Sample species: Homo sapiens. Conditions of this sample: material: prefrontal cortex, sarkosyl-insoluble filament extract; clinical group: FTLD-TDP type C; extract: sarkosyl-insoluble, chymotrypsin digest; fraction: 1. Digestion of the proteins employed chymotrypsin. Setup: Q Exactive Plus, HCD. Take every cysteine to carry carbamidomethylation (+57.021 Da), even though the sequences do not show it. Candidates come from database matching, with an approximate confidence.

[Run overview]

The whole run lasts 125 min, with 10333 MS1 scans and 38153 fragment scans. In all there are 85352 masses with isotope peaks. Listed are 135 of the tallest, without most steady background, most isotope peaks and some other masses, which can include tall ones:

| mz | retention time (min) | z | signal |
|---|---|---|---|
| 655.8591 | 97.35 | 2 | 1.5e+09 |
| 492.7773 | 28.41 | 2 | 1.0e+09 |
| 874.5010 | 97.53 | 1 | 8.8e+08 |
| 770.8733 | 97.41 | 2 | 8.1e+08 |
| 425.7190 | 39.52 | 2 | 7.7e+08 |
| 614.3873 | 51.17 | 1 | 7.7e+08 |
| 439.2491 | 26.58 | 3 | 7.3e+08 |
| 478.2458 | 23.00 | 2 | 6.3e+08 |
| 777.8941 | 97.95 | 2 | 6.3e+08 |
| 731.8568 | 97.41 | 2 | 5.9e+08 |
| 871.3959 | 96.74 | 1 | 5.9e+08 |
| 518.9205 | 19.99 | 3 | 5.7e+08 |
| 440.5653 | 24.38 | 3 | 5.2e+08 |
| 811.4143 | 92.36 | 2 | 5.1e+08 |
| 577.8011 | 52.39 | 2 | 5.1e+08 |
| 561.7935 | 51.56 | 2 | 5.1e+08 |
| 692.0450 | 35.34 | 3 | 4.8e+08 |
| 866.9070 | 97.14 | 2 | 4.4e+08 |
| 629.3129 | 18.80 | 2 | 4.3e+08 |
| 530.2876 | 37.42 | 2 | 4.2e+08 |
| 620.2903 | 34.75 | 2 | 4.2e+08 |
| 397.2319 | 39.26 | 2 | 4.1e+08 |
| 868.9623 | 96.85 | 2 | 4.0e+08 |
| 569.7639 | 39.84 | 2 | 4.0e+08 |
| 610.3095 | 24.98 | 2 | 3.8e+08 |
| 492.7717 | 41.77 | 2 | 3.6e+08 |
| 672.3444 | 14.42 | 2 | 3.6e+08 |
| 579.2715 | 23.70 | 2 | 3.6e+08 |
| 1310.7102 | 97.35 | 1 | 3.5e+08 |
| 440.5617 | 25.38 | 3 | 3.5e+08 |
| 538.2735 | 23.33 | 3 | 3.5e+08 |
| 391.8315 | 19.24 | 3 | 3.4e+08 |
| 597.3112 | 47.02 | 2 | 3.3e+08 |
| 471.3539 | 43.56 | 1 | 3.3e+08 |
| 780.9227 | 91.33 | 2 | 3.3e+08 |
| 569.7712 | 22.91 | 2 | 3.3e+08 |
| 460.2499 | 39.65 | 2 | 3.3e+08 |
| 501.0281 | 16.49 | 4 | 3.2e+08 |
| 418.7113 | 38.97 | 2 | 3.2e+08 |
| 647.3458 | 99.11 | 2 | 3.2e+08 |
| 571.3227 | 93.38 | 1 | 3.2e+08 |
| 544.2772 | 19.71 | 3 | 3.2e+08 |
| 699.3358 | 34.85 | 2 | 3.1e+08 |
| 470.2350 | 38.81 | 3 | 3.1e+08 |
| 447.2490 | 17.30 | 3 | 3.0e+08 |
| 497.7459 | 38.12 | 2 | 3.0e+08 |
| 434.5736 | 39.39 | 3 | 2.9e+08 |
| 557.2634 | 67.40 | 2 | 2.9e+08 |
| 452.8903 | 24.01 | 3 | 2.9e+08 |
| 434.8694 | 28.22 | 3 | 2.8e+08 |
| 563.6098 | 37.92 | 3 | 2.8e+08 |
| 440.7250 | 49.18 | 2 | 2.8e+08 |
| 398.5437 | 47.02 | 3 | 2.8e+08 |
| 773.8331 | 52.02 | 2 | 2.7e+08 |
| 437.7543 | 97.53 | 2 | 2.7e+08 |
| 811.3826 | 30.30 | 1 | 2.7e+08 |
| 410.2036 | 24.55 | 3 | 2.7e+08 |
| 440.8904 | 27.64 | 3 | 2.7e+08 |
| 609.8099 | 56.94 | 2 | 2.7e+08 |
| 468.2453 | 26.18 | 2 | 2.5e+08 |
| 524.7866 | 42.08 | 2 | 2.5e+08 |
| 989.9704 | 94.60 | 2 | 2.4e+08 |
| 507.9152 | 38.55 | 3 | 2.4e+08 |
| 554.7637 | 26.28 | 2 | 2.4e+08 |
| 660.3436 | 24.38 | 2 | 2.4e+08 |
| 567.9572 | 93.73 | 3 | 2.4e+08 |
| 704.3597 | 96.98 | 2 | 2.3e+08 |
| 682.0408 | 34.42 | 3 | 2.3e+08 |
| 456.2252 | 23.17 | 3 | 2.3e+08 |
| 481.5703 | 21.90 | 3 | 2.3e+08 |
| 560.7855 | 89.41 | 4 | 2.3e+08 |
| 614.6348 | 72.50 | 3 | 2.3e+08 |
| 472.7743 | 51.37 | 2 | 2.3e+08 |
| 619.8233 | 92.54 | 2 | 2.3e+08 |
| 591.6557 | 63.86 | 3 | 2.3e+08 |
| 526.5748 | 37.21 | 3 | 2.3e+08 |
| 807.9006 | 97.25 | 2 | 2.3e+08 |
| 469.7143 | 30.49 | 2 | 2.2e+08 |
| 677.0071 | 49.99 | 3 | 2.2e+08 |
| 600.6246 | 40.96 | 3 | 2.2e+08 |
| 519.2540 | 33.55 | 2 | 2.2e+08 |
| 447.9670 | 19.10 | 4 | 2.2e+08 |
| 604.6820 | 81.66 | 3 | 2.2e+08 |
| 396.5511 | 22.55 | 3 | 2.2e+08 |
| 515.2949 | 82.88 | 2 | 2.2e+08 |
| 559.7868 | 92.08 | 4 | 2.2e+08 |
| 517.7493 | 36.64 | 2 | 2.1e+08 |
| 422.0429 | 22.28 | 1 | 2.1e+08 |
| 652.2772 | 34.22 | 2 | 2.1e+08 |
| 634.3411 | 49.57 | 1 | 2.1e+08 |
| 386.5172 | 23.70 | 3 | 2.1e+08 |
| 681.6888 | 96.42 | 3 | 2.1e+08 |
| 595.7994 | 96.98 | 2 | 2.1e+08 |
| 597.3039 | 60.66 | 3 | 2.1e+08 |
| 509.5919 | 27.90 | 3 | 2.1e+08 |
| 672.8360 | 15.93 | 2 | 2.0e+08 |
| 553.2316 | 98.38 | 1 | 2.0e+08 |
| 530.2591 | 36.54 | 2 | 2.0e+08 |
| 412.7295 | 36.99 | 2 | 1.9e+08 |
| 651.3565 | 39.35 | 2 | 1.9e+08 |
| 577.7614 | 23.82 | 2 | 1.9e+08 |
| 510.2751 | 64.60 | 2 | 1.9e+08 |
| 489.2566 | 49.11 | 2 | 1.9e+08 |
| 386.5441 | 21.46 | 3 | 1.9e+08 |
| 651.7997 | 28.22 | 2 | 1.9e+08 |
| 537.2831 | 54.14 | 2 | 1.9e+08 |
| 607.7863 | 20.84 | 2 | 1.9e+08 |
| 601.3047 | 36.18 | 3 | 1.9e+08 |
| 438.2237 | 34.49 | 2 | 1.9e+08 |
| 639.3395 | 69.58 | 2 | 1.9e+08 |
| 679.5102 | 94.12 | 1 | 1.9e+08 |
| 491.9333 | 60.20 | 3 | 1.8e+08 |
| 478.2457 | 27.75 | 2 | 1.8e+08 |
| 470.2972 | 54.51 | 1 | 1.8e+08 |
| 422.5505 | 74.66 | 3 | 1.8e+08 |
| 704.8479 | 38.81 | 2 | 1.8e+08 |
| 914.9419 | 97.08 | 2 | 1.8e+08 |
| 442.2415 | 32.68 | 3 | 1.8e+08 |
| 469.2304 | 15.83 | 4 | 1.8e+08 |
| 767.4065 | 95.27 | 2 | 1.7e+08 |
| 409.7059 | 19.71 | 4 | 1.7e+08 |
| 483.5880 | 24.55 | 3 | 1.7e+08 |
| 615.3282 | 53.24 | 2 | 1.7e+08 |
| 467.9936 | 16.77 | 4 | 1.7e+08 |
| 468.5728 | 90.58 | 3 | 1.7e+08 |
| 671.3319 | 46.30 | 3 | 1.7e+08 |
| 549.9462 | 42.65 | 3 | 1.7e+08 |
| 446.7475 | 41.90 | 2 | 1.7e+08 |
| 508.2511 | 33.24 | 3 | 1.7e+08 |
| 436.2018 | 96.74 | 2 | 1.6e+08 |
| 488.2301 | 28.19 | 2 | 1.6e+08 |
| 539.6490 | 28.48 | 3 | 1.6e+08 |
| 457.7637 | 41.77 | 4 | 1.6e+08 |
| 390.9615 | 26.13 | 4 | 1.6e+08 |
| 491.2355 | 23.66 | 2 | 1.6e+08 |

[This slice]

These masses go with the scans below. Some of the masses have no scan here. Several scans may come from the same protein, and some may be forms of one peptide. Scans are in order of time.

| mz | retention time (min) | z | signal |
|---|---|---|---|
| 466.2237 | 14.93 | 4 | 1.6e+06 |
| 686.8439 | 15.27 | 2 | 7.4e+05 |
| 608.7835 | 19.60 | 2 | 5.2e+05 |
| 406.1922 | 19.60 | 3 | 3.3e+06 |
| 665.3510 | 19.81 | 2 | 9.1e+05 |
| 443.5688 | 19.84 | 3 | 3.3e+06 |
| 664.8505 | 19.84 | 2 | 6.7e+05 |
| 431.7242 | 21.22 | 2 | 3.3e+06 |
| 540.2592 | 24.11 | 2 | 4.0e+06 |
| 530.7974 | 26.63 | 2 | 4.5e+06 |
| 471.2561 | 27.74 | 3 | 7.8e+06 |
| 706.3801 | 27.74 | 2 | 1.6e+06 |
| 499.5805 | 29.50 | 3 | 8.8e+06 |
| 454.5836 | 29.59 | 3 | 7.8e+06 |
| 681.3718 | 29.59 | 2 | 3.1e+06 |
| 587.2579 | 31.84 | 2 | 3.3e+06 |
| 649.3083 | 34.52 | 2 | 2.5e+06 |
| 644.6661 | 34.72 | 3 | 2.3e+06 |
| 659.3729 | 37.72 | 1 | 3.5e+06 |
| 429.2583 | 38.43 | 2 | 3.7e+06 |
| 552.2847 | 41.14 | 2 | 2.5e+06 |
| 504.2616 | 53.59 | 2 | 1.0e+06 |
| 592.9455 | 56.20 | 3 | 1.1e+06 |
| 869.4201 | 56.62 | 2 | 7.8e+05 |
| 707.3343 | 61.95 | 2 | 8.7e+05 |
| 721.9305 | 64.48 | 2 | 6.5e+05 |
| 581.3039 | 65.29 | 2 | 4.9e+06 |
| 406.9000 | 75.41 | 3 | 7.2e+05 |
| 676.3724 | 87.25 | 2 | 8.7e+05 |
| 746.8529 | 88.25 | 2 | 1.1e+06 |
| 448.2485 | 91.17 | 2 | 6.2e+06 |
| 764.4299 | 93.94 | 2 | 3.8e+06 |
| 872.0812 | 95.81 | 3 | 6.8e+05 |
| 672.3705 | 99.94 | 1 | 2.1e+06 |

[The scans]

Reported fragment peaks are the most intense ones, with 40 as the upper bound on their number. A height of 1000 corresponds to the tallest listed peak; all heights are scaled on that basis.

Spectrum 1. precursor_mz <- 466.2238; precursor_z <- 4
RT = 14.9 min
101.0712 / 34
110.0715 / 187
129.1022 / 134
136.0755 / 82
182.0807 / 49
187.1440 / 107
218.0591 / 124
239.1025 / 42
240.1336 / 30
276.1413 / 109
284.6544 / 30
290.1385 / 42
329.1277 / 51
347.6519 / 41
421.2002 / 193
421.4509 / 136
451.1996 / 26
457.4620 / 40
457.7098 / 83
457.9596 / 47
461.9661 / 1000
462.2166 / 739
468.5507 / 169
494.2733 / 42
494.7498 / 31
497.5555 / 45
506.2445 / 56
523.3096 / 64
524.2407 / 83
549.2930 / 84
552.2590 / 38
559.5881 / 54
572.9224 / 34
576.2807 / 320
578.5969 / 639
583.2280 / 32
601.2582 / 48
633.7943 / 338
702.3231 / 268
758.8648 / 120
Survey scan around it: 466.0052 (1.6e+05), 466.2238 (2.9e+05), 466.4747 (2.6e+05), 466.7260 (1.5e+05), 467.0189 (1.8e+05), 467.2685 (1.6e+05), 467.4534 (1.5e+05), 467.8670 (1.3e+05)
Possible peptides:
- KGCIHDNRTGNDRVGY (confidence 0.99)
Source protein: Caskin-1 (CASKIN1, Q8WXD9)
Peak identities:
- 182.0807: y1
- 239.1025: y2
- 494.2733: y4
- 576.2807: y10^2+
- 633.7943: y11^2+
- 702.3231: y12^2+
- 468.5507: y12^3+
- 758.8648: y13^2+
- 506.2445: y13^3+
- 559.5881: y14^3+
- 578.5969: y15^3+
- 329.1277: b3-NH3
- 290.1385: b5-NH3^2+
- 347.6519: b6-NH3^2+
- 461.9661: precursor-NH3^4+
- 218.0591: internal-GC
- 110.0715: H immonium
- 136.0755: Y immonium
- 462.2166: precursor-NH3^4+ isotope

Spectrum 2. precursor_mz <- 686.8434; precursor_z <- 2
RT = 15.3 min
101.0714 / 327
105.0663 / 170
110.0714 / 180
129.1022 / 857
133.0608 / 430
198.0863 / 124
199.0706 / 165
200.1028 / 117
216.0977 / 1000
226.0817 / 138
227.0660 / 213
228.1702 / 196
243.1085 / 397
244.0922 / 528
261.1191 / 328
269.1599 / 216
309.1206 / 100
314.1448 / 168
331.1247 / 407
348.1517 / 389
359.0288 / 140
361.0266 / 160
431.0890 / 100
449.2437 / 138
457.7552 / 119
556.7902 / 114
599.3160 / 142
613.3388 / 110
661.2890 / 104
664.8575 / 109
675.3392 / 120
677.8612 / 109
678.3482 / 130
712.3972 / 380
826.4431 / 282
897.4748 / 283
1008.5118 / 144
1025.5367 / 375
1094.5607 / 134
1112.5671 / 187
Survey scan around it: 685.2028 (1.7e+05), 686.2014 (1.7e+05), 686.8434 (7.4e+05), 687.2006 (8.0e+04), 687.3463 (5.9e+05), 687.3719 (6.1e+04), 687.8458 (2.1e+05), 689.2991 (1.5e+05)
Possible peptides:
- VKEGANINAQSQN (confidence 0.90)
Peak identities:
- 133.0608: y1
- 261.1191: y2
- 348.1517: y3
- 661.2890: y6
- 228.1702: b2
- 599.3160: b6
- 712.3972: b7
- 826.4431: b8
- 897.4748: b9
- 449.2437: b9^2+
- 1025.5367: b10
- 1112.5671: b11
- 556.7902: b11^2+
- 243.1085: y2-H2O
- 244.0922: y2-NH3
- 331.1247: y3-NH3
- 1008.5118: b10-NH3
- 1094.5607: b11-H2O
- 198.0863: internal-QS-H2O
- 200.1028: internal-AQ
- 216.0977: internal-QS
- 314.1448: internal-NAQ
- 101.0714: Q immonium

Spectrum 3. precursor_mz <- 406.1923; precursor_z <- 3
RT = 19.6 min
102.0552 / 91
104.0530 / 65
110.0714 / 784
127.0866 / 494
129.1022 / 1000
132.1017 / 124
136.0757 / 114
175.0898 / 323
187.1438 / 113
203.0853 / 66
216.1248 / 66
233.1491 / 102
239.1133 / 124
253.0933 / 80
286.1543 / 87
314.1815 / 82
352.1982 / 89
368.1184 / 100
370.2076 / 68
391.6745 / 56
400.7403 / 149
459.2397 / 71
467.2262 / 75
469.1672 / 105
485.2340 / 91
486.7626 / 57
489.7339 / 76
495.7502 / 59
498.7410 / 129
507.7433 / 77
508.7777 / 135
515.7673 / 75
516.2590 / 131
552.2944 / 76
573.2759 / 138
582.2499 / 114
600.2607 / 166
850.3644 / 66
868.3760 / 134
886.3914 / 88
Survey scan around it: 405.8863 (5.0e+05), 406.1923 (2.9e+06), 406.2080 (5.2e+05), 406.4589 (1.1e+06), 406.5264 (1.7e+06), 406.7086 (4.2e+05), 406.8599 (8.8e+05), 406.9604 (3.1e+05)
Possible peptides:
- AMKGAGTDDHTL (confidence 0.99)
Source protein: Annexin A5 (ANXA5, P08758)
Peak identities:
- 132.1017: y1
- 233.1491: y2
- 370.2076: y3
- 485.2340: y4
- 600.2607: y5
- 886.3914: y9
- 507.7433: y10^2+
- 203.0853: b2
- 459.2397: b5
- 516.2590: b6
- 352.1982: y3-H2O
- 467.2262: y4-H2O
- 582.2499: y5-H2O
- 868.3760: y9-H2O
- 498.7410: y10-H2O^2+
- 175.0898: a2
- 239.1133: internal-HT
- 253.0933: internal-DH
- 314.1815: internal-KGAG
- 368.1184: internal-DDH
- 469.1672: internal-TDDH
- 104.0530: M immonium
- 110.0714: H immonium

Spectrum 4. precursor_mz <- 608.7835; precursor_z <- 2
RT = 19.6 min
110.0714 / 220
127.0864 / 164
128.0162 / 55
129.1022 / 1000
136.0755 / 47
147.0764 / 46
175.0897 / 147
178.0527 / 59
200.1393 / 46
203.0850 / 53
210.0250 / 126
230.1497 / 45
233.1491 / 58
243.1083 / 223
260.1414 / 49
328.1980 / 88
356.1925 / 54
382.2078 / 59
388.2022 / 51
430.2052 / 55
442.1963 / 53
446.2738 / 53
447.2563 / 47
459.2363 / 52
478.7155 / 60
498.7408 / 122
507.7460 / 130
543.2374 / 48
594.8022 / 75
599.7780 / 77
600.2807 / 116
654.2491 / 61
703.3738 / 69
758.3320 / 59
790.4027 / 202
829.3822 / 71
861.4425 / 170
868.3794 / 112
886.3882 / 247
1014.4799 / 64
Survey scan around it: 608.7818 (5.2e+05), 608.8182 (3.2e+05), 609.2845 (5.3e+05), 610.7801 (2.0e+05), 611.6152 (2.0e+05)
Same neutral mass as scan 3, in a different charge state and at about the same time. The peaks in common include that scan's b2, b5, y2, y9 and y10^2+.
Possible peptides:
- AMKGAGTDDHTL (confidence 0.99)
Source protein: Annexin A5 (ANXA5, P08758)
Peak identities:
- 233.1491: y2
- 758.3320: y7
- 886.3882: y9
- 1014.4799: y10
- 507.7460: y10^2+
- 203.0850: b2
- 388.2022: b4
- 459.2363: b5
- 543.2374: b11^2+
- 868.3794: y9-H2O
- 498.7408: y10-H2O^2+
- 175.0897: a2
- 599.7780: precursor-H2O^2+
- 110.0714: H immonium

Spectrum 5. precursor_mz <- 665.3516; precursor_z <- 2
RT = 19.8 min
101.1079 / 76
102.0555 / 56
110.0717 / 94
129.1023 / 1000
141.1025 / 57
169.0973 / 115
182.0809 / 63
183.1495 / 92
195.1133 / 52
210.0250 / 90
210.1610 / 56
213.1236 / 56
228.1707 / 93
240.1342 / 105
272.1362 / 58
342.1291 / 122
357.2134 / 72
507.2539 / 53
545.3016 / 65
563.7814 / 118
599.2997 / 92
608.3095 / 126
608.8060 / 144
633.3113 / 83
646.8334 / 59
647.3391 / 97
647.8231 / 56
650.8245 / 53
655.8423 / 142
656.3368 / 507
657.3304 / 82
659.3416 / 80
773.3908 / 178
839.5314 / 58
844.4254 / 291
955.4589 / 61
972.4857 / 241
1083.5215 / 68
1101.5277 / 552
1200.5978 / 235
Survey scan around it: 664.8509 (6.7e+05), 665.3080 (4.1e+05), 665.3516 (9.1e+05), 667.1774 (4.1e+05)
Possible peptides:
- KVEQANNARDAL isolated at M+1 (confidence 0.99)
Source protein: Unconventional myosin-VI (MYO6, Q9UM54)
Peak identities:
- 545.3016: y5
- 659.3416: y6
- 773.3908: y7
- 844.4254: y8
- 972.4857: y9
- 1101.5277: y10
- 1200.5978: y11
- 228.1707: b2
- 357.2134: b3
- 563.7814: b10^2+
- 599.2997: b11^2+
- 955.4589: y9-NH3
- 1083.5215: y10-H2O
- 210.1610: b2-H2O
- 101.1079: a1
- 655.8423: precursor-H2O^2+
- 656.3368: precursor-NH3^2+
- 272.1362: internal-RD
- 102.0555: E immonium

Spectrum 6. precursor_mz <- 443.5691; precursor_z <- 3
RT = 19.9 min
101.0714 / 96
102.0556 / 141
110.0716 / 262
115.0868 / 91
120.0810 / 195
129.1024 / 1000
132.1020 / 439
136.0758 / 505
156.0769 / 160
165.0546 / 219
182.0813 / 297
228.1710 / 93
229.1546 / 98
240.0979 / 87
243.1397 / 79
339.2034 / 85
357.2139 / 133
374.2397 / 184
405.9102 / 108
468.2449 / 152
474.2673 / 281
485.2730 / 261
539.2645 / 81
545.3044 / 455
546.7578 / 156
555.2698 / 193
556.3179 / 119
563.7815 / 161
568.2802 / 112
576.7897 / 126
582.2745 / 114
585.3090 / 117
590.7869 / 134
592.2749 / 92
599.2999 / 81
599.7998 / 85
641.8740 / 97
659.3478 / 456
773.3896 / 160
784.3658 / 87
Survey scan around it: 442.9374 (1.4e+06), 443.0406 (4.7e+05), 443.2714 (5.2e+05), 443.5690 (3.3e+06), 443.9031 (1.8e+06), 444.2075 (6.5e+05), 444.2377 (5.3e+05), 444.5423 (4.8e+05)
Possible peptides:
- KVEQANNARDAL (confidence 0.99)
Source protein: Unconventional myosin-VI (MYO6, Q9UM54)
Peak identities:
- 132.1020: y1
- 474.2673: y4
- 545.3044: y5
- 659.3478: y6
- 773.3896: y7
- 228.1710: b2
- 357.2139: b3
- 485.2730: b4
- 243.1397: b4^2+
- 563.7815: b10^2+
- 599.2999: b11^2+
- 339.2034: b3-H2O
- 468.2449: b4-NH3
- 555.2698: b10-NH3^2+
- 590.7869: b11-NH3^2+
- 101.0714: Q immonium
- 102.0556: E immonium
- 599.7998: b11^2+ isotope

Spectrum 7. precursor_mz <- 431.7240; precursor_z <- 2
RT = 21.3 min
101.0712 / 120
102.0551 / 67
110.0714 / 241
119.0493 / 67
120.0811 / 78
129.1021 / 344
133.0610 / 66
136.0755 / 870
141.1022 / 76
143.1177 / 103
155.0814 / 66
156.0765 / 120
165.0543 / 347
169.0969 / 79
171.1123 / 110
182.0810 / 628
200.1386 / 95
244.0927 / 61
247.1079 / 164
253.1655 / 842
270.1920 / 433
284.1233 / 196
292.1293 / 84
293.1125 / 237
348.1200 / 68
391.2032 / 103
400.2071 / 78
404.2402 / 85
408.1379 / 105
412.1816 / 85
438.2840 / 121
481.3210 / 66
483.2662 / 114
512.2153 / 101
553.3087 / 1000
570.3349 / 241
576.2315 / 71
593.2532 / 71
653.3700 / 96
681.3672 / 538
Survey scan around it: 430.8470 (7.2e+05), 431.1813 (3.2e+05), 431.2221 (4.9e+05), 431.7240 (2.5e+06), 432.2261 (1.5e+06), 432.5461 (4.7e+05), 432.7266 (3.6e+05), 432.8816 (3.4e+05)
Possible peptides:
- IRPADQY (confidence 0.70)
Source protein: Unconventional myosin-VI (MYO6, Q9UM54), if the peptide is right
Peak identities:
- 182.0810: y1
- 593.2532: y5
- 270.1920: b2
- 438.2840: b4
- 553.3087: b5
- 681.3672: b6
- 292.1293: y2-H2O
- 293.1125: y2-NH3
- 408.1379: y3-NH3
- 576.2315: y5-NH3
- 253.1655: b2-NH3
- 653.3700: a6
- 141.1022: internal-PA-CO
- 169.0969: internal-PA
- 244.0927: internal-DQ
- 284.1233: internal-PAD
- 412.1816: internal-PADQ
- 101.0712: Q immonium
- 136.0755: Y immonium

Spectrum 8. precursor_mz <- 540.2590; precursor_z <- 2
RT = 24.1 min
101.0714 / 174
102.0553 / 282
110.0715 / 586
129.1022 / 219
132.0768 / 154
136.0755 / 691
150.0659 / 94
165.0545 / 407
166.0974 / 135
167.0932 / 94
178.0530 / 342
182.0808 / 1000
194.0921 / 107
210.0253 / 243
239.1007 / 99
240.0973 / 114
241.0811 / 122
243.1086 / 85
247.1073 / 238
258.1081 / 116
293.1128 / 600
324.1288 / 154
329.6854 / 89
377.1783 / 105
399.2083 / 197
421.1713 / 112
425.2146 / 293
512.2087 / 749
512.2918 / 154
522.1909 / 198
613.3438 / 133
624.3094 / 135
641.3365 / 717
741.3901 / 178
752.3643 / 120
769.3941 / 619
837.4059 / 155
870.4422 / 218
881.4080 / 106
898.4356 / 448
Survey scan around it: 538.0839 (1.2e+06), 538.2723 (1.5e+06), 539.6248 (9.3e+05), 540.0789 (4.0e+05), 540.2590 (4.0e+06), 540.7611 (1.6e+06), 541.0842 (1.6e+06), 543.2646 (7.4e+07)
Possible peptides:
- NQRLEQEY (confidence 0.99)
Source protein: Translation factor GUF1, mitochondrial (GUF1, Q8N442)
Peak identities:
- 182.0808: y1
- 837.4059: y6
- 243.1086: b2
- 399.2083: b3
- 512.2918: b4
- 641.3365: b5
- 769.3941: b6
- 898.4356: b7
- 293.1128: y2-H2O
- 421.1713: y3-H2O
- 624.3094: b5-NH3
- 752.3643: b6-NH3
- 881.4080: b7-NH3
- 613.3438: a5
- 870.4422: a7
- 240.0973: internal-EQ-H2O
- 258.1081: internal-EQ
- 101.0714: Q immonium
- 102.0553: E immonium
- 136.0755: Y immonium

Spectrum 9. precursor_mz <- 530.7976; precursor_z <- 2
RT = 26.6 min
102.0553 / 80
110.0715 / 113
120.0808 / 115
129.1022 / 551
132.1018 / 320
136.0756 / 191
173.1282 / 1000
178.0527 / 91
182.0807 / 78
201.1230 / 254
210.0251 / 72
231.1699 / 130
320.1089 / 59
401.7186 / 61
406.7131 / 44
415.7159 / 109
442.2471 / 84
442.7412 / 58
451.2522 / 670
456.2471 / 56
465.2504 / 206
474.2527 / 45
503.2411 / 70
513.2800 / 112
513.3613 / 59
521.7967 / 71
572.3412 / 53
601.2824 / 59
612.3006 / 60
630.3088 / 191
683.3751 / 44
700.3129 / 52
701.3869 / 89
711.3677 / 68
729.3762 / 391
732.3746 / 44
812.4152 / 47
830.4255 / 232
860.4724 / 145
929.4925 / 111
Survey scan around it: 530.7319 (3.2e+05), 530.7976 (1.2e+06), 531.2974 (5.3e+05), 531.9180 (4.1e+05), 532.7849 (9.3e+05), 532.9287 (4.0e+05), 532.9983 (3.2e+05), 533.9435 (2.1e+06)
Possible peptides:
- SIKKDEEVL (confidence 0.95)
Source protein: ATP-dependent RNA helicase DDX39A (DDX39A, O00148) (or a close relative)
Peak identities:
- 132.1018: y1
- 231.1699: y2
- 732.3746: y6
- 860.4724: y7
- 201.1230: b2
- 572.3412: b5
- 701.3869: b6
- 830.4255: b7
- 415.7159: b7^2+
- 929.4925: b8
- 465.2504: b8^2+
- 683.3751: b6-H2O
- 812.4152: b7-H2O
- 406.7131: b7-H2O^2+
- 456.2471: b8-H2O^2+
- 173.1282: a2
- 521.7967: precursor-H2O^2+
- 102.0553: E immonium

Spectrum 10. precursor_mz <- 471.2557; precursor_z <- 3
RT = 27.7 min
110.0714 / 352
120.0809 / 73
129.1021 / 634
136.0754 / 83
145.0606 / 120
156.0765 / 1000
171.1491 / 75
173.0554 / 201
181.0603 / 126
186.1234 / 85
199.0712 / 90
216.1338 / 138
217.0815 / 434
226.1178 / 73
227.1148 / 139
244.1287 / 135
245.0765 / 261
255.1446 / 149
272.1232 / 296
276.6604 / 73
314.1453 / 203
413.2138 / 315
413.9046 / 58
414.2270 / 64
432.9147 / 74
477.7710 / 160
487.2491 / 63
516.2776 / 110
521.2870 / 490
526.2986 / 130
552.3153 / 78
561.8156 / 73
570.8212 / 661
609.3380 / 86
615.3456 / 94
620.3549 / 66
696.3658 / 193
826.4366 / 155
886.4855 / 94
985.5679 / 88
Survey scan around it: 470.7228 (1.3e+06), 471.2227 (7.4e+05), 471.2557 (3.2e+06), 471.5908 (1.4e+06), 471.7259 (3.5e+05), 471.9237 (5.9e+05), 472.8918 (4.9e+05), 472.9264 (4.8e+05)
Possible peptides:
- DGVVSKGDKIVSAH (confidence 0.99)
Source protein: Translation factor GUF1, mitochondrial (GUF1, Q8N442)
Peak identities:
- 156.0765: y1
- 227.1148: y2
- 314.1453: y3
- 413.2138: y4
- 526.2986: y5
- 826.4366: y8
- 477.7710: y9^2+
- 521.2870: y10^2+
- 570.8212: y11^2+
- 620.3549: y12^2+
- 413.9046: y12^3+
- 432.9147: y13^3+
- 173.0554: b2
- 272.1232: b3
- 561.8156: y11-H2O^2+
- 145.0606: a2
- 244.1287: a3
- 186.1234: internal-KG
- 216.1338: internal-SK
- 110.0714: H immonium

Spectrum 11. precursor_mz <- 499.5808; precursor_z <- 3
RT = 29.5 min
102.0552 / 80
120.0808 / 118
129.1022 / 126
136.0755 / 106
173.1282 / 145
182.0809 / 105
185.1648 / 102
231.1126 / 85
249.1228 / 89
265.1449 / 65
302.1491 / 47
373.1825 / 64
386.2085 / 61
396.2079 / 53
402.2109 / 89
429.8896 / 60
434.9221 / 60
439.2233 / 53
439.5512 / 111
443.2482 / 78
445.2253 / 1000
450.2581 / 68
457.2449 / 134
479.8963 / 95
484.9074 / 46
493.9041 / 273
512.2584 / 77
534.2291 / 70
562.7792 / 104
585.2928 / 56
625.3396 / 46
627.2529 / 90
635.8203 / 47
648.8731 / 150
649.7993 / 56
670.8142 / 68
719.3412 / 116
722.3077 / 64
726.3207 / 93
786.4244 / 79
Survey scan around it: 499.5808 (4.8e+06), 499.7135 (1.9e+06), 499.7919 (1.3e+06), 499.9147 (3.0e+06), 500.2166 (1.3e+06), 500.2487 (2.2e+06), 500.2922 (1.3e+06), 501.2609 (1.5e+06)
Possible peptides:
- RTDRLEVCREY (confidence 0.99)
Source protein: Muscleblind-like protein 1 (MBNL1, Q9NR56)
Peak identities:
- 182.0809: y1
- 627.2529: y4
- 726.3207: y5
- 562.7792: y8^2+
- 670.8142: y10^2+
- 373.1825: b3
- 265.1449: b4^2+
- 386.2085: b6^2+
- 512.2584: b4-NH3
- 625.3396: b5-NH3
- 585.2928: b9-NH3^2+
- 493.9041: precursor-NH3^3+
- 102.0552: E immonium
- 136.0755: Y immonium

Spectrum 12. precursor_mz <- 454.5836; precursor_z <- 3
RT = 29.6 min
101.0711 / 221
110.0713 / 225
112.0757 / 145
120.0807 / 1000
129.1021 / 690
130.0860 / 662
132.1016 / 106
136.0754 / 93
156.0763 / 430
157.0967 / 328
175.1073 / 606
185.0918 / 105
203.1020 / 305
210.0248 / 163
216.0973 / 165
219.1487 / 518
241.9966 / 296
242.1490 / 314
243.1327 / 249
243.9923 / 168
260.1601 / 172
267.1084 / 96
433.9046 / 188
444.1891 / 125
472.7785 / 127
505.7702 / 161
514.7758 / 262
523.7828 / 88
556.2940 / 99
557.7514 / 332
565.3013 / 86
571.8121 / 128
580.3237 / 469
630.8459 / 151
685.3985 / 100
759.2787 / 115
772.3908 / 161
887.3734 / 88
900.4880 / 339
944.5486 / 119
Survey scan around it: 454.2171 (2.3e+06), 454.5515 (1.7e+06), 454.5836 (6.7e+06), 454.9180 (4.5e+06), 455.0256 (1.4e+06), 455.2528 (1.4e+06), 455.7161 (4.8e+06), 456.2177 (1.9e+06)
Possible peptides:
- TTSQASREIKQL (confidence 0.90)
Source protein: Caskin-1 (CASKIN1, Q8WXD9) (or a close relative)
Peak identities:
- 132.1016: y1
- 260.1601: y2
- 944.5486: y8
- 472.7785: y8^2+
- 580.3237: y10^2+
- 630.8459: y11^2+
- 203.1020: b2
- 242.1490: y2-H2O
- 243.1327: y2-NH3
- 571.8121: y10-NH3^2+
- 185.0918: b2-H2O
- 175.1073: a2
- 101.0711: Q immonium

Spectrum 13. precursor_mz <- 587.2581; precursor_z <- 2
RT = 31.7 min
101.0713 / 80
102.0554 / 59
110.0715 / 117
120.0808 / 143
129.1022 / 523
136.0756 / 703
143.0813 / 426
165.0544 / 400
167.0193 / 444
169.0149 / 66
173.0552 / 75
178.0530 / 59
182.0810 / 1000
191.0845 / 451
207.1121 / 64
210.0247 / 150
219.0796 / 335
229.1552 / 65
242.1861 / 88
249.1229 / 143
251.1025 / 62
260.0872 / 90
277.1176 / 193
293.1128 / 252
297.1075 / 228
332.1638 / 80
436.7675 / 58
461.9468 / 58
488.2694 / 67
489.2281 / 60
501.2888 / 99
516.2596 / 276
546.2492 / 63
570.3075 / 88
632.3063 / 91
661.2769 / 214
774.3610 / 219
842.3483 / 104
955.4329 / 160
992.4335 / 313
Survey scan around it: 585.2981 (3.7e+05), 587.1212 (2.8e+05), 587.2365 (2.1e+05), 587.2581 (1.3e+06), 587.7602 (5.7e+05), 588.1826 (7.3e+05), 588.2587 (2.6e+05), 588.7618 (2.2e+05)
Possible peptides:
- SMIKGDTSGDY (confidence 0.99)
Source protein: Annexin A5 (ANXA5, P08758)
Peak identities:
- 182.0810: y1
- 297.1075: y2
- 842.3483: y8
- 955.4329: y9
- 219.0796: b2
- 332.1638: b3
- 632.3063: b6
- 992.4335: b10
- 191.0845: a2
- 173.0552: internal-GD
- 242.1861: internal-IK
- 260.0872: internal-SGD
- 136.0756: Y immonium

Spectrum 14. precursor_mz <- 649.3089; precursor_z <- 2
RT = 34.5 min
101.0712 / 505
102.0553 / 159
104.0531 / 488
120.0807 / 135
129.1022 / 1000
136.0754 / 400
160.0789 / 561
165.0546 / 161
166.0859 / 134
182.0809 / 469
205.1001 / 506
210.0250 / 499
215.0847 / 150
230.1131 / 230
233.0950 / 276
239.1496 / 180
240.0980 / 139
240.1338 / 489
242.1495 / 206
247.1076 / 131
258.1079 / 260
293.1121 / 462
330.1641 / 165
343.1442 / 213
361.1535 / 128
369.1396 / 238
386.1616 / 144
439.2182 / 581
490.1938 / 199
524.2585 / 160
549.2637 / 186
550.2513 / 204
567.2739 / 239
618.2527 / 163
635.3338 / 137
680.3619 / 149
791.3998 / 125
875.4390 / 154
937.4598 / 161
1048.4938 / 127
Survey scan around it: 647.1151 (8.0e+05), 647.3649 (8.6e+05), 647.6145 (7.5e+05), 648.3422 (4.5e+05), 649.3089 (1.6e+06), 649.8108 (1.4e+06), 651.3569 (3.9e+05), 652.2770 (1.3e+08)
Possible peptides:
- MTQEQIQKEY (confidence 0.99)
Source protein: Unconventional myosin-VI (MYO6, Q9UM54)
Peak identities:
- 182.0809: y1
- 439.2182: y3
- 567.2739: y4
- 680.3619: y5
- 937.4598: y7
- 233.0950: b2
- 361.1535: b3
- 490.1938: b4
- 618.2527: b5
- 293.1121: y2-H2O
- 549.2637: y4-H2O
- 550.2513: y4-NH3
- 1048.4938: y8-NH3
- 524.2585: y8-H2O^2+
- 215.0847: b2-H2O
- 343.1442: b3-H2O
- 205.1001: a2
- 230.1131: internal-TQ
- 240.0980: internal-QE-H2O
- 242.1495: internal-QI
- 258.1079: internal-QE
- 101.0712: Q immonium
- 102.0553: E immonium
- 104.0531: M immonium
- 136.0754: Y immonium

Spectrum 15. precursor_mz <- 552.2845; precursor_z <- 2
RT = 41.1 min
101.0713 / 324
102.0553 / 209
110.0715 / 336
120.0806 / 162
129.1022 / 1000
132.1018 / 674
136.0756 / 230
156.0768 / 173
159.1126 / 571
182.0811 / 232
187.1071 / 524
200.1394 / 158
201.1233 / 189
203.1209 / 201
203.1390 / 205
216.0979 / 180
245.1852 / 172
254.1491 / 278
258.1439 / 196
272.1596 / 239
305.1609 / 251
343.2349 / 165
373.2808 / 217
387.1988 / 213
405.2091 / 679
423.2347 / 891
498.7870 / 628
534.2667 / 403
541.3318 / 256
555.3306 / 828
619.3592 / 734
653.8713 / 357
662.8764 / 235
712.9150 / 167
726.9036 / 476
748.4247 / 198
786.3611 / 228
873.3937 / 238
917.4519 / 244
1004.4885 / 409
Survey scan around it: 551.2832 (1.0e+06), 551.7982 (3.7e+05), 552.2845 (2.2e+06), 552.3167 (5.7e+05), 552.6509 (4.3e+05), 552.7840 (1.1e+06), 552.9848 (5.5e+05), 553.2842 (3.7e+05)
Possible peptides:
- VSDENDAKIL (confidence 0.99)
Source protein: ATP-dependent RNA helicase DDX39A (DDX39A, O00148) (or a close relative)
Peak identities:
- 132.1018: y1
- 245.1852: y2
- 373.2808: y3
- 917.4519: y8
- 1004.4885: y9
- 187.1071: b2
- 541.3318: y5-H2O
- 159.1126: a2
- 102.0553: E immonium

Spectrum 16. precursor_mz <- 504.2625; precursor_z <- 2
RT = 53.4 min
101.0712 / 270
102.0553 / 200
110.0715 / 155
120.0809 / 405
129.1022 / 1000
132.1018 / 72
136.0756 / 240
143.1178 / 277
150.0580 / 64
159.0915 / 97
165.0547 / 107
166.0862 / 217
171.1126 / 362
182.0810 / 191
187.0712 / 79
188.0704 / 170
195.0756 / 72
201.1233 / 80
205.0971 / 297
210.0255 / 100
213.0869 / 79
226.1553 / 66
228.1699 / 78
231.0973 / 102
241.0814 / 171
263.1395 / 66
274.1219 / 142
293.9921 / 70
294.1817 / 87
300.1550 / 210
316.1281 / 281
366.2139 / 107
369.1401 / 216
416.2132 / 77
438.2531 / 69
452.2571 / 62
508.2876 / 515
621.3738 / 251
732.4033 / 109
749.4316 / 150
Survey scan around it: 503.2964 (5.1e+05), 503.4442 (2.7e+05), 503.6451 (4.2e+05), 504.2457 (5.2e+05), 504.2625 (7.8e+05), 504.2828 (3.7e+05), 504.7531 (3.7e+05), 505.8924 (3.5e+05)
Possible peptides:
- EEQLGRLY (confidence 0.98)
Source protein: Spermine synthase (SMS, P52788)
Peak identities:
- 182.0810: y1
- 508.2876: y4
- 621.3738: y5
- 749.4316: y6
- 732.4033: y6-NH3
- 241.0814: b2-H2O
- 369.1401: b3-H2O
- 102.0553: a1
- 231.0973: a2
- 101.0712: Q immonium
- 136.0756: Y immonium

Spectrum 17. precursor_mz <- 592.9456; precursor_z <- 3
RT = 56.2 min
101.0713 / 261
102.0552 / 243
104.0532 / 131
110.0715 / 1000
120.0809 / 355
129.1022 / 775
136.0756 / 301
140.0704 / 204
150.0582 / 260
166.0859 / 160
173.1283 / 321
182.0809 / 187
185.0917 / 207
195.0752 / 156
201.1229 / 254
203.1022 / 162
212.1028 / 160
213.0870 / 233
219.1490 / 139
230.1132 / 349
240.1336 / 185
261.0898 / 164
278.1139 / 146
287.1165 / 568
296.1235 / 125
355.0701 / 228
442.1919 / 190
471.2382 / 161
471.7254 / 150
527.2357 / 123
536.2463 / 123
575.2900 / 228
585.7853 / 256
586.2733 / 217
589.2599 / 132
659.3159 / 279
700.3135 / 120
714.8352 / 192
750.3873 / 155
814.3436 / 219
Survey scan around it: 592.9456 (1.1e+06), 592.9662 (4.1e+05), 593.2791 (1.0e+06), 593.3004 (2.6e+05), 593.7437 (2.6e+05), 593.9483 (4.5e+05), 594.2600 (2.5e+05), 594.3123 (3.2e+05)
Possible peptides:
- ETTQFVEKNNDALHM (confidence 0.99)
Source protein: Unconventional myosin-VI (MYO6, Q9UM54)
Peak identities:
- 150.0582: y1
- 287.1165: y2
- 471.2382: y4
- 586.2733: y5
- 700.3135: y6
- 814.3436: y7
- 471.7254: y8^2+
- 536.2463: y9^2+
- 585.7853: y10^2+
- 659.3159: y11^2+
- 527.2357: y9-H2O^2+
- 714.8352: y12-NH3^2+
- 213.0870: b2-H2O
- 442.1919: b4-H2O
- 589.2599: b5-H2O
- 102.0552: a1
- 203.1022: a2
- 212.1028: internal-TQ-H2O
- 230.1132: internal-TQ
- 101.0713: Q immonium
- 104.0532: M immonium
- 110.0715: H immonium
- 120.0809: F immonium

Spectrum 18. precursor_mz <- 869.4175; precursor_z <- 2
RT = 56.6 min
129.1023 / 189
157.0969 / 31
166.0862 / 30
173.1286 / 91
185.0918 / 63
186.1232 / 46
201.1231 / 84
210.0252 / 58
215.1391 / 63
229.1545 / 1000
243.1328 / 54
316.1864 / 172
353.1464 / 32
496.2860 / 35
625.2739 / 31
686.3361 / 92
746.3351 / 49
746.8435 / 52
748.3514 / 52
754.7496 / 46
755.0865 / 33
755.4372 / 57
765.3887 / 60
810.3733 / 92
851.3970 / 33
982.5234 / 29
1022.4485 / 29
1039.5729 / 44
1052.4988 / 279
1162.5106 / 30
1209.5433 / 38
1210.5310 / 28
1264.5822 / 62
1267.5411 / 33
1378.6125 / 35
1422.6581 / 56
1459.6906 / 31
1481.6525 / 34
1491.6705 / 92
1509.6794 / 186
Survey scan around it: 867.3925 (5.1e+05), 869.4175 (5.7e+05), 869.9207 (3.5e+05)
Possible peptides:
- LEPRPGDATDPN(deam)GTSPL (confidence 0.90)
Source protein: Caskin-1 (CASKIN1, Q8WXD9)
Peak identities:
- 229.1545: y2
- 316.1864: y3
- 686.3361: y7
- 748.3514: y15^2+
- 243.1328: b2
- 496.2860: b4
- 765.3887: b7
- 1052.4988: b10
- 1264.5822: b12
- 1422.6581: b14
- 1509.6794: b15
- 1491.6705: b15-H2O
- 746.3351: b15-H2O^2+
- 215.1391: a2
- 157.0969: internal-SP-CO
- 185.0918: internal-SP
- 746.8435: b15-H2O^2+ isotope

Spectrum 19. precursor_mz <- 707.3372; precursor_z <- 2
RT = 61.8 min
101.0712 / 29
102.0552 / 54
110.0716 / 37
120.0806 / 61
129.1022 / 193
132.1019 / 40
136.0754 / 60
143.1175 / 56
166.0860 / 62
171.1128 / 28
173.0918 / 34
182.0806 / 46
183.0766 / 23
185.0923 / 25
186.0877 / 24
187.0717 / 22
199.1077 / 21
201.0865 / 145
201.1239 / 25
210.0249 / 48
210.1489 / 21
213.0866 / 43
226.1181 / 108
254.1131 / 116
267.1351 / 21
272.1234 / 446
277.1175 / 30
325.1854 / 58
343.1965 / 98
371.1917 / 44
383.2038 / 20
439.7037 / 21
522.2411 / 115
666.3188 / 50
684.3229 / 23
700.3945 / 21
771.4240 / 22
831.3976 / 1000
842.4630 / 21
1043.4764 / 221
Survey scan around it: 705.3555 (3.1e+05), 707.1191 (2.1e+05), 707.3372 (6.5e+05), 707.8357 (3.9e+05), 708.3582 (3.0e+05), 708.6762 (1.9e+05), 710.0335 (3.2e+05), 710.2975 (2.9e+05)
Possible peptides:
- EAAVPDPREPGEF (confidence 0.90)
Source protein: Beta-1,4-glucuronyltransferase 1 (B4GAT1, O43505)
Peak identities:
- 166.0860: y1
- 831.3976: y7
- 1043.4764: y9
- 522.2411: y9^2+
- 201.0865: b2
- 272.1234: b3
- 371.1917: b4
- 277.1175: y2-H2O
- 183.0766: b2-H2O
- 254.1131: b3-H2O
- 102.0552: a1
- 173.0918: a2
- 343.1965: a4
- 143.1175: internal-AV-CO
- 171.1128: internal-AV
- 185.0923: internal-PD-CO
- 187.0717: internal-GE
- 213.0866: internal-PD
- 383.2038: internal-PRE
- 666.3188: internal-PREPGE
- 120.0806: F immonium

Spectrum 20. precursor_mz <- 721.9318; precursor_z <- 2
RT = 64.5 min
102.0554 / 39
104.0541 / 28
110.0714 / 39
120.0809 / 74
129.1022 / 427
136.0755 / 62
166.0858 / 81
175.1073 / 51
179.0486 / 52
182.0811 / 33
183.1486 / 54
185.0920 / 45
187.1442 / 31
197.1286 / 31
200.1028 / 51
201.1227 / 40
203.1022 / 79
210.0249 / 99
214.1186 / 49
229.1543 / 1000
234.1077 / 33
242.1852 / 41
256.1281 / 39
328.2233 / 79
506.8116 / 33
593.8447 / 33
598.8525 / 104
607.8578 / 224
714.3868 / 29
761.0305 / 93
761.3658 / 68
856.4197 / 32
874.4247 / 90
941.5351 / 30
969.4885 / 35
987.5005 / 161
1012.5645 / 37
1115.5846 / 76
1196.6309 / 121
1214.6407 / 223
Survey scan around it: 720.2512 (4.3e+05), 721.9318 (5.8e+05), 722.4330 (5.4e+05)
Possible peptides:
- TTAGGTKGTVIKVPL (confidence 0.60)
Source protein: Unconventional myosin-VI (MYO6, Q9UM54), if the peptide is right
Peak identities:
- 229.1543: y2
- 328.2233: y3
- 203.1022: b2
- 607.8578: b13^2+
- 185.0920: b2-H2O
- 256.1281: b3-H2O
- 598.8525: b13-H2O^2+
- 175.1073: a2
- 197.1286: internal-VP
- 201.1227: internal-TV
- 242.1852: internal-IK

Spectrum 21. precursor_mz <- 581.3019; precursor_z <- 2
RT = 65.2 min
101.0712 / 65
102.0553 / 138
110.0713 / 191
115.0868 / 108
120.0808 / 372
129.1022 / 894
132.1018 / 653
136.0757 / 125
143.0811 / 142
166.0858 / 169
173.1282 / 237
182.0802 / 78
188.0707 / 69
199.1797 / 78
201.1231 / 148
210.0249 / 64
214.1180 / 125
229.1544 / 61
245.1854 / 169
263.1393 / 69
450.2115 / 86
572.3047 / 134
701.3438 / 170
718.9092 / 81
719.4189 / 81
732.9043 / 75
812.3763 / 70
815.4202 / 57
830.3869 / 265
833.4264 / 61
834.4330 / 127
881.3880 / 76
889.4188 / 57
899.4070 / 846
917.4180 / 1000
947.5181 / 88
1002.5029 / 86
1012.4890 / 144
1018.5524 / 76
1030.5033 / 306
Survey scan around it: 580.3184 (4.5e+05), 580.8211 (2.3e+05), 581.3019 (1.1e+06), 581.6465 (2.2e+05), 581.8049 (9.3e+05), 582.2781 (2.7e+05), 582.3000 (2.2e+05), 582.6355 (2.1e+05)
Possible peptides:
- KGLGTDEESIL (confidence 0.95)
Source protein: Annexin A5 (ANXA5, P08758)
Peak identities:
- 132.1018: y1
- 245.1854: y2
- 572.3047: b6
- 701.3438: b7
- 830.3869: b8
- 917.4180: b9
- 1030.5033: b10
- 812.3763: b8-H2O
- 899.4070: b9-H2O
- 450.2115: b9-H2O^2+
- 1012.4890: b10-H2O
- 889.4188: a9
- 1002.5029: a10
- 173.1282: internal-SI-CO
- 201.1231: internal-SI
- 102.0553: E immonium

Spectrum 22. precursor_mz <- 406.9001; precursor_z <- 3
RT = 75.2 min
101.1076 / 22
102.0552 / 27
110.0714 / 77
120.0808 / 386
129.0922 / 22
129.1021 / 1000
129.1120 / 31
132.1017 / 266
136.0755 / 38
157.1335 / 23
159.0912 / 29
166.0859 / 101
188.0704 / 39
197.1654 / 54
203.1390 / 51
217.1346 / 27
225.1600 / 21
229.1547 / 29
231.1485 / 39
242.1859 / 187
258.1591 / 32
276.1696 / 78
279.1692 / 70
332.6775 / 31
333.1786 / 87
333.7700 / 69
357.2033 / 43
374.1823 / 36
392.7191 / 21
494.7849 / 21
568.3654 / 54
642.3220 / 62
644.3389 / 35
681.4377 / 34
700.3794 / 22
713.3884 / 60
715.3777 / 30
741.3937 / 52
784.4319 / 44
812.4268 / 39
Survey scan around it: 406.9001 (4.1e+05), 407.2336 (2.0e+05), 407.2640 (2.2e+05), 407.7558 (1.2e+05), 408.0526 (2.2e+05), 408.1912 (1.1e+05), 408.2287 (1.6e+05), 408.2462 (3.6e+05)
Possible peptides: no reliable match

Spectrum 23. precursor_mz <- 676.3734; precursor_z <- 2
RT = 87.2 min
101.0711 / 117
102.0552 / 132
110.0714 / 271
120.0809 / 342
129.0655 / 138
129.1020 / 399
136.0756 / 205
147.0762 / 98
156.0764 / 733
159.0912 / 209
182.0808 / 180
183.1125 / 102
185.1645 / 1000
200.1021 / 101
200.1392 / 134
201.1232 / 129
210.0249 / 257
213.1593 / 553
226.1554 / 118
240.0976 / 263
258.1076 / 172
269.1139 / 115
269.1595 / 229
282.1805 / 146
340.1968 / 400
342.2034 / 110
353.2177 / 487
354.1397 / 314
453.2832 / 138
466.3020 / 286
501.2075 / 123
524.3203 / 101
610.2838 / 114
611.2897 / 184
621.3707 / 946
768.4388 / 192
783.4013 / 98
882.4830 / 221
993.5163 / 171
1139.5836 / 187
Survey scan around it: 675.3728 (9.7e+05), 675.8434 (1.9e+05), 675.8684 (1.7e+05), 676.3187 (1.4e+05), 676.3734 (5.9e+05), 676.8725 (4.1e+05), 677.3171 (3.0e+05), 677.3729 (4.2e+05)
Possible peptides:
- LVEQNFPAIAIH (confidence 0.99)
Source protein: ATP-dependent RNA helicase DDX39A (DDX39A, O00148) (or a close relative)
Peak identities:
- 156.0764: y1
- 269.1595: y2
- 340.1968: y3
- 453.2832: y4
- 524.3203: y5
- 621.3707: y6
- 768.4388: y7
- 882.4830: y8
- 1139.5836: y10
- 213.1593: b2
- 342.2034: b3
- 993.5163: y9-NH3
- 185.1645: a2
- 240.0976: internal-EQ-H2O
- 258.1076: internal-EQ
- 282.1805: internal-PAI
- 353.2177: internal-PAIA
- 466.3020: internal-PAIAI
- 101.0711: Q immonium
- 102.0552: E immonium
- 110.0714: H immonium
- 120.0809: F immonium

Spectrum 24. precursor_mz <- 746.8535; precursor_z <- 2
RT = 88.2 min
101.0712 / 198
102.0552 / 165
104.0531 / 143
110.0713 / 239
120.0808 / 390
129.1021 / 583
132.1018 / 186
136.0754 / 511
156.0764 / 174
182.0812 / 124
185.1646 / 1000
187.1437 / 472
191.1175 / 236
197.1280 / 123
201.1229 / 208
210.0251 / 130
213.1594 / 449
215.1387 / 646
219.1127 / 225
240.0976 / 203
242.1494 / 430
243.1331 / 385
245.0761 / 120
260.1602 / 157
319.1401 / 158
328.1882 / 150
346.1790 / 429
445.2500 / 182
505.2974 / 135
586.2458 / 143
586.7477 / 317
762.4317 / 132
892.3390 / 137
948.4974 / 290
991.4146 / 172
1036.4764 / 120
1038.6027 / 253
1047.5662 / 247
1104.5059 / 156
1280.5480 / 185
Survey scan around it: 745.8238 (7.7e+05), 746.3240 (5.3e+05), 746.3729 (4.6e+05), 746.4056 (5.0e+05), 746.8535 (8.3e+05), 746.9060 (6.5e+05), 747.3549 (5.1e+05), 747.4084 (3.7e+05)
Possible peptides:
- VLDECDKMLEQL (confidence 0.99)
Source protein: ATP-dependent RNA helicase DDX39A (DDX39A, O00148)
Peak identities:
- 132.1018: y1
- 260.1602: y2
- 1036.4764: y8
- 1280.5480: y10
- 213.1594: b2
- 328.1882: b3
- 991.4146: b8
- 1104.5059: b9
- 242.1494: y2-H2O
- 243.1331: y2-NH3
- 185.1646: a2
- 101.0712: Q immonium
- 102.0552: E immonium
- 104.0531: M immonium
Probable second peptide in the scan: TLMVVGESGLGKSTL (2+, m/z 746.40): b2 215.1387, b3 346.1790, b4 445.2500, y5 505.2974, y8 762.4317, y10 948.4974, y11 1047.5662

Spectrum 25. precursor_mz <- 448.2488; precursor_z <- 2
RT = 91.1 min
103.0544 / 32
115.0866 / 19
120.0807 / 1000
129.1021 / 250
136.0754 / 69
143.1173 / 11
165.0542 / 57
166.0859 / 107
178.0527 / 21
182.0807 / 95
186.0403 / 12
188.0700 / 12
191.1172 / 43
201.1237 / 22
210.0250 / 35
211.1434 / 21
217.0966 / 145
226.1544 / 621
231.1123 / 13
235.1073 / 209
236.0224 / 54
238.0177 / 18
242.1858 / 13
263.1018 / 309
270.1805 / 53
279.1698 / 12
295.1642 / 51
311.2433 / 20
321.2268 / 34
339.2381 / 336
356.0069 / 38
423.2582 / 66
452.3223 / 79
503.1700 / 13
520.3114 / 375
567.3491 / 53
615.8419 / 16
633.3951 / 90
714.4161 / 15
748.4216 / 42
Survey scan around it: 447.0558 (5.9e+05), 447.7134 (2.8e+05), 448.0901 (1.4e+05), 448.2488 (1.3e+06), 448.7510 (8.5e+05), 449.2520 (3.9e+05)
Possible peptides:
- FDIPKIY (confidence 0.99)
Source protein: Unconventional myosin-VI (MYO6, Q9UM54)
Peak identities:
- 182.0807: y1
- 295.1642: y2
- 423.2582: y3
- 520.3114: y4
- 633.3951: y5
- 748.4216: y6
- 263.1018: b2
- 714.4161: b6
- 235.1073: a2
- 211.1434: internal-IP
- 226.1544: internal-PK
- 242.1858: internal-KI
- 339.2381: internal-IPK
- 452.3223: internal-IPKI
- 120.0807: F immonium
- 136.0754: Y immonium

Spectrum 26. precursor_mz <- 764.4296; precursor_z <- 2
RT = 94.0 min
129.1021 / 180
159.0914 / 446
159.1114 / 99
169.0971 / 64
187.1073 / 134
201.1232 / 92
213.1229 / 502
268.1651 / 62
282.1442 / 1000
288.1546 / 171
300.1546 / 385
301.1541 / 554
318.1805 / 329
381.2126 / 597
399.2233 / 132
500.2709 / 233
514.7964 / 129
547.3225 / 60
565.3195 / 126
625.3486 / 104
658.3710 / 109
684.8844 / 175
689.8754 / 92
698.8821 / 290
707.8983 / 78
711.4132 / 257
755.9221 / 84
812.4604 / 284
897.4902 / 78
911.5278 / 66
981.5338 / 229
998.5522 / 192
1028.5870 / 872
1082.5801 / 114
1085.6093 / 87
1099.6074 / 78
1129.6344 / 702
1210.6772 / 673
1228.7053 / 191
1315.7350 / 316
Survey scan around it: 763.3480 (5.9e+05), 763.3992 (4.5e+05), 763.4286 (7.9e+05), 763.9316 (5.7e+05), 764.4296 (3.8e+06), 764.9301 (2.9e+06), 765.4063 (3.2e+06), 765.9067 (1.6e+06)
Possible peptides:
- (ac)-AVSVTPIRDTKWL (confidence 0.99)
Source protein: Muscleblind-like protein 1 (MBNL1, Q9NR56)
Peak identities:
- 318.1805: y2
- 547.3225: y4
- 1028.5870: y8
- 514.7964: y8^2+
- 1129.6344: y9
- 565.3195: y9^2+
- 1228.7053: y10
- 1315.7350: y11
- 658.3710: y11^2+
- 707.8983: y12^2+
- 213.1229: b2
- 300.1546: b3
- 399.2233: b4
- 500.2709: b5
- 981.5338: b9
- 1082.5801: b10
- 1210.6772: b11
- 698.8821: b12^2+
- 282.1442: b3-H2O
- 381.2126: b4-H2O
- 689.8754: b12-H2O^2+
- 755.9221: precursor-NH3^2+
- 159.1114: internal-VS-CO
- 169.0971: internal-VS-H2O
- 187.1073: internal-VS
- 201.1232: internal-VT
- 288.1546: internal-SVT
- 711.4132: internal-PIRDTK
- 159.0914: W immonium

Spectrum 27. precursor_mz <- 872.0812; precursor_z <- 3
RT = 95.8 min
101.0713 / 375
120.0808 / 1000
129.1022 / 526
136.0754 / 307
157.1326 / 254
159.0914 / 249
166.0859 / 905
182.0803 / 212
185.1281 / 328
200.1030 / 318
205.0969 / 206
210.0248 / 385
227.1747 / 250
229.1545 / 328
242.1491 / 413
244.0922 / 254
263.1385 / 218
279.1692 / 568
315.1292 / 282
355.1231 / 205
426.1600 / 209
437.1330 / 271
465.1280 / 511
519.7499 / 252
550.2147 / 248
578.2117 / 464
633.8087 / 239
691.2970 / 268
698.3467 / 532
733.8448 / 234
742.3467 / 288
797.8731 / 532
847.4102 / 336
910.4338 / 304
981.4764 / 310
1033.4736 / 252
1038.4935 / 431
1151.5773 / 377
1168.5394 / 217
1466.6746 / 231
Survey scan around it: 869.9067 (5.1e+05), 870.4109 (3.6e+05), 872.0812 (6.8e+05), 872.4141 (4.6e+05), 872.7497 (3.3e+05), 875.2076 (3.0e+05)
Possible peptides:
- LQANRDPDAGIDEAQVEQDAQALF (confidence 0.99)
Source protein: Annexin A5 (ANXA5, P08758)
Peak identities:
- 166.0859: y1
- 279.1692: y2
- 242.1491: b2
- 910.4338: b8
- 981.4764: b9
- 1038.4935: b10
- 519.7499: b10^2+
- 1151.5773: b11
- 633.8087: b12^2+
- 1466.6746: b14
- 733.8448: b14^2+
- 797.8731: b15^2+
- 847.4102: b16^2+
- 1033.4736: b19^2+
- 1168.5394: b22^2+
- 157.1326: internal-AL-CO
- 185.1281: internal-AL
- 200.1030: internal-QA
- 244.0922: internal-QD
- 315.1292: internal-QDA
- 101.0713: Q immonium
- 120.0808: F immonium

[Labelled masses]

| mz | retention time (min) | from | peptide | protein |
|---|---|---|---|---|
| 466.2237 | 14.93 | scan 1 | KGCIHDNRTGNDRVGY | CASKIN1 |
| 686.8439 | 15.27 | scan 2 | VKEGANINAQSQN | - |
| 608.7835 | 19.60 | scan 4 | AMKGAGTDDHTL | ANXA5 |
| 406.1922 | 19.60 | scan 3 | AMKGAGTDDHTL | ANXA5 |
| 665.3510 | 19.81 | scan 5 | KVEQANNARDAL isolated at M+1 | MYO6 |
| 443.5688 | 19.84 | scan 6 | KVEQANNARDAL | MYO6 |
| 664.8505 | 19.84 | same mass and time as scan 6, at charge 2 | KVEQANNARDAL | MYO6 |
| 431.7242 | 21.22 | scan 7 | IRPADQY (uncertain) | MYO6, if the peptide is right |
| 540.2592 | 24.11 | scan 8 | NQRLEQEY | GUF1 |
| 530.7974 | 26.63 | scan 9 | SIKKDEEVL | DDX39A (or a close relative) |
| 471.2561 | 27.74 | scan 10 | DGVVSKGDKIVSAH | GUF1 |
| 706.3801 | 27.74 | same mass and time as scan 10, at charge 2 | DGVVSKGDKIVSAH | GUF1 |
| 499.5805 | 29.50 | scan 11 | RTDRLEVCREY | MBNL1 |
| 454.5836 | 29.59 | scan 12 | TTSQASREIKQL | CASKIN1 (or a close relative) |
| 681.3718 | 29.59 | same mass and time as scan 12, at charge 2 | TTSQASREIKQL | CASKIN1 (or a close relative) |
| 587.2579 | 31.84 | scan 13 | SMIKGDTSGDY | ANXA5 |
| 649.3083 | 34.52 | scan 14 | MTQEQIQKEY | MYO6 |
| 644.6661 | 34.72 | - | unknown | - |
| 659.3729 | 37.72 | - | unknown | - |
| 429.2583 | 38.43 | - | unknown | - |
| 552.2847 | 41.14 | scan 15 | VSDENDAKIL | DDX39A (or a close relative) |
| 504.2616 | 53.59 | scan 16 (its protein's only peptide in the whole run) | EEQLGRLY | SMS (rests on one peptide) |
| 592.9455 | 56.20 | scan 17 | ETTQFVEKNNDALHM | MYO6 |
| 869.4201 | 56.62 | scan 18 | LEPRPGDATDPN(deam)GTSPL | CASKIN1 |
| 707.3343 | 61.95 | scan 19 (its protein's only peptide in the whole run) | EAAVPDPREPGEF | B4GAT1 (rests on one peptide) |
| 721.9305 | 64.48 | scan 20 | TTAGGTKGTVIKVPL (uncertain) | MYO6, if the peptide is right |
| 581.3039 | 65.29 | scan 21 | KGLGTDEESIL | ANXA5 |
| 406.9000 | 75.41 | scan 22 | unknown | - |
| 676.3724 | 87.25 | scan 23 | LVEQNFPAIAIH | DDX39A (or a close relative) |
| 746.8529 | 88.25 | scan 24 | VLDECDKMLEQL | DDX39A |
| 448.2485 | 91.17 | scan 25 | FDIPKIY | MYO6 |
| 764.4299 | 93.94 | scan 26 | (ac)-AVSVTPIRDTKWL | MBNL1 |
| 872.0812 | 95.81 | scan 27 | LQANRDPDAGIDEAQVEQDAQALF | ANXA5 |
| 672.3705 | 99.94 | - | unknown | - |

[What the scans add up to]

- Scans 1, 12 and 18: 3 peptides of Caskin-1 (CASKIN1, Q8WXD9). These scans cover residues 177-193, 265-276 and 321-336 of its 1431 residues. 1 of the peptides could also come from a close relative.
- Scans 3, 4, 13, 21 and 27: 4 peptides of Annexin A5 (ANXA5, P08758). These scans cover residues 29-39, 157-180, 258-269 and 298-308 of its 320 residues.
- Scans 5, 6, 14, 17 and 25: 4 peptides of Unconventional myosin-VI (MYO6, Q9UM54). These scans cover residues 101-107, 412-423, 589-603 and 890-899 of its 1294 residues. Scans 7 and 20 may belong here too.
- Scans 8 and 10: 2 peptides of Translation factor GUF1, mitochondrial (GUF1, Q8N442). These scans cover residues 277-290 and 414-421 of its 669 residues.
- Scans 9, 15, 23 and 24: 4 peptides of ATP-dependent RNA helicase DDX39A (DDX39A, O00148). These scans cover residues 152-160, 193-204, 306-317 and 390-399 of its 427 residues. 3 of the peptides could also come from a close relative.
- Scans 11 and 26: 2 peptides of Muscleblind-like protein 1 (MBNL1, Q9NR56). These scans cover residues 2-14 and 178-188 of its 388 residues.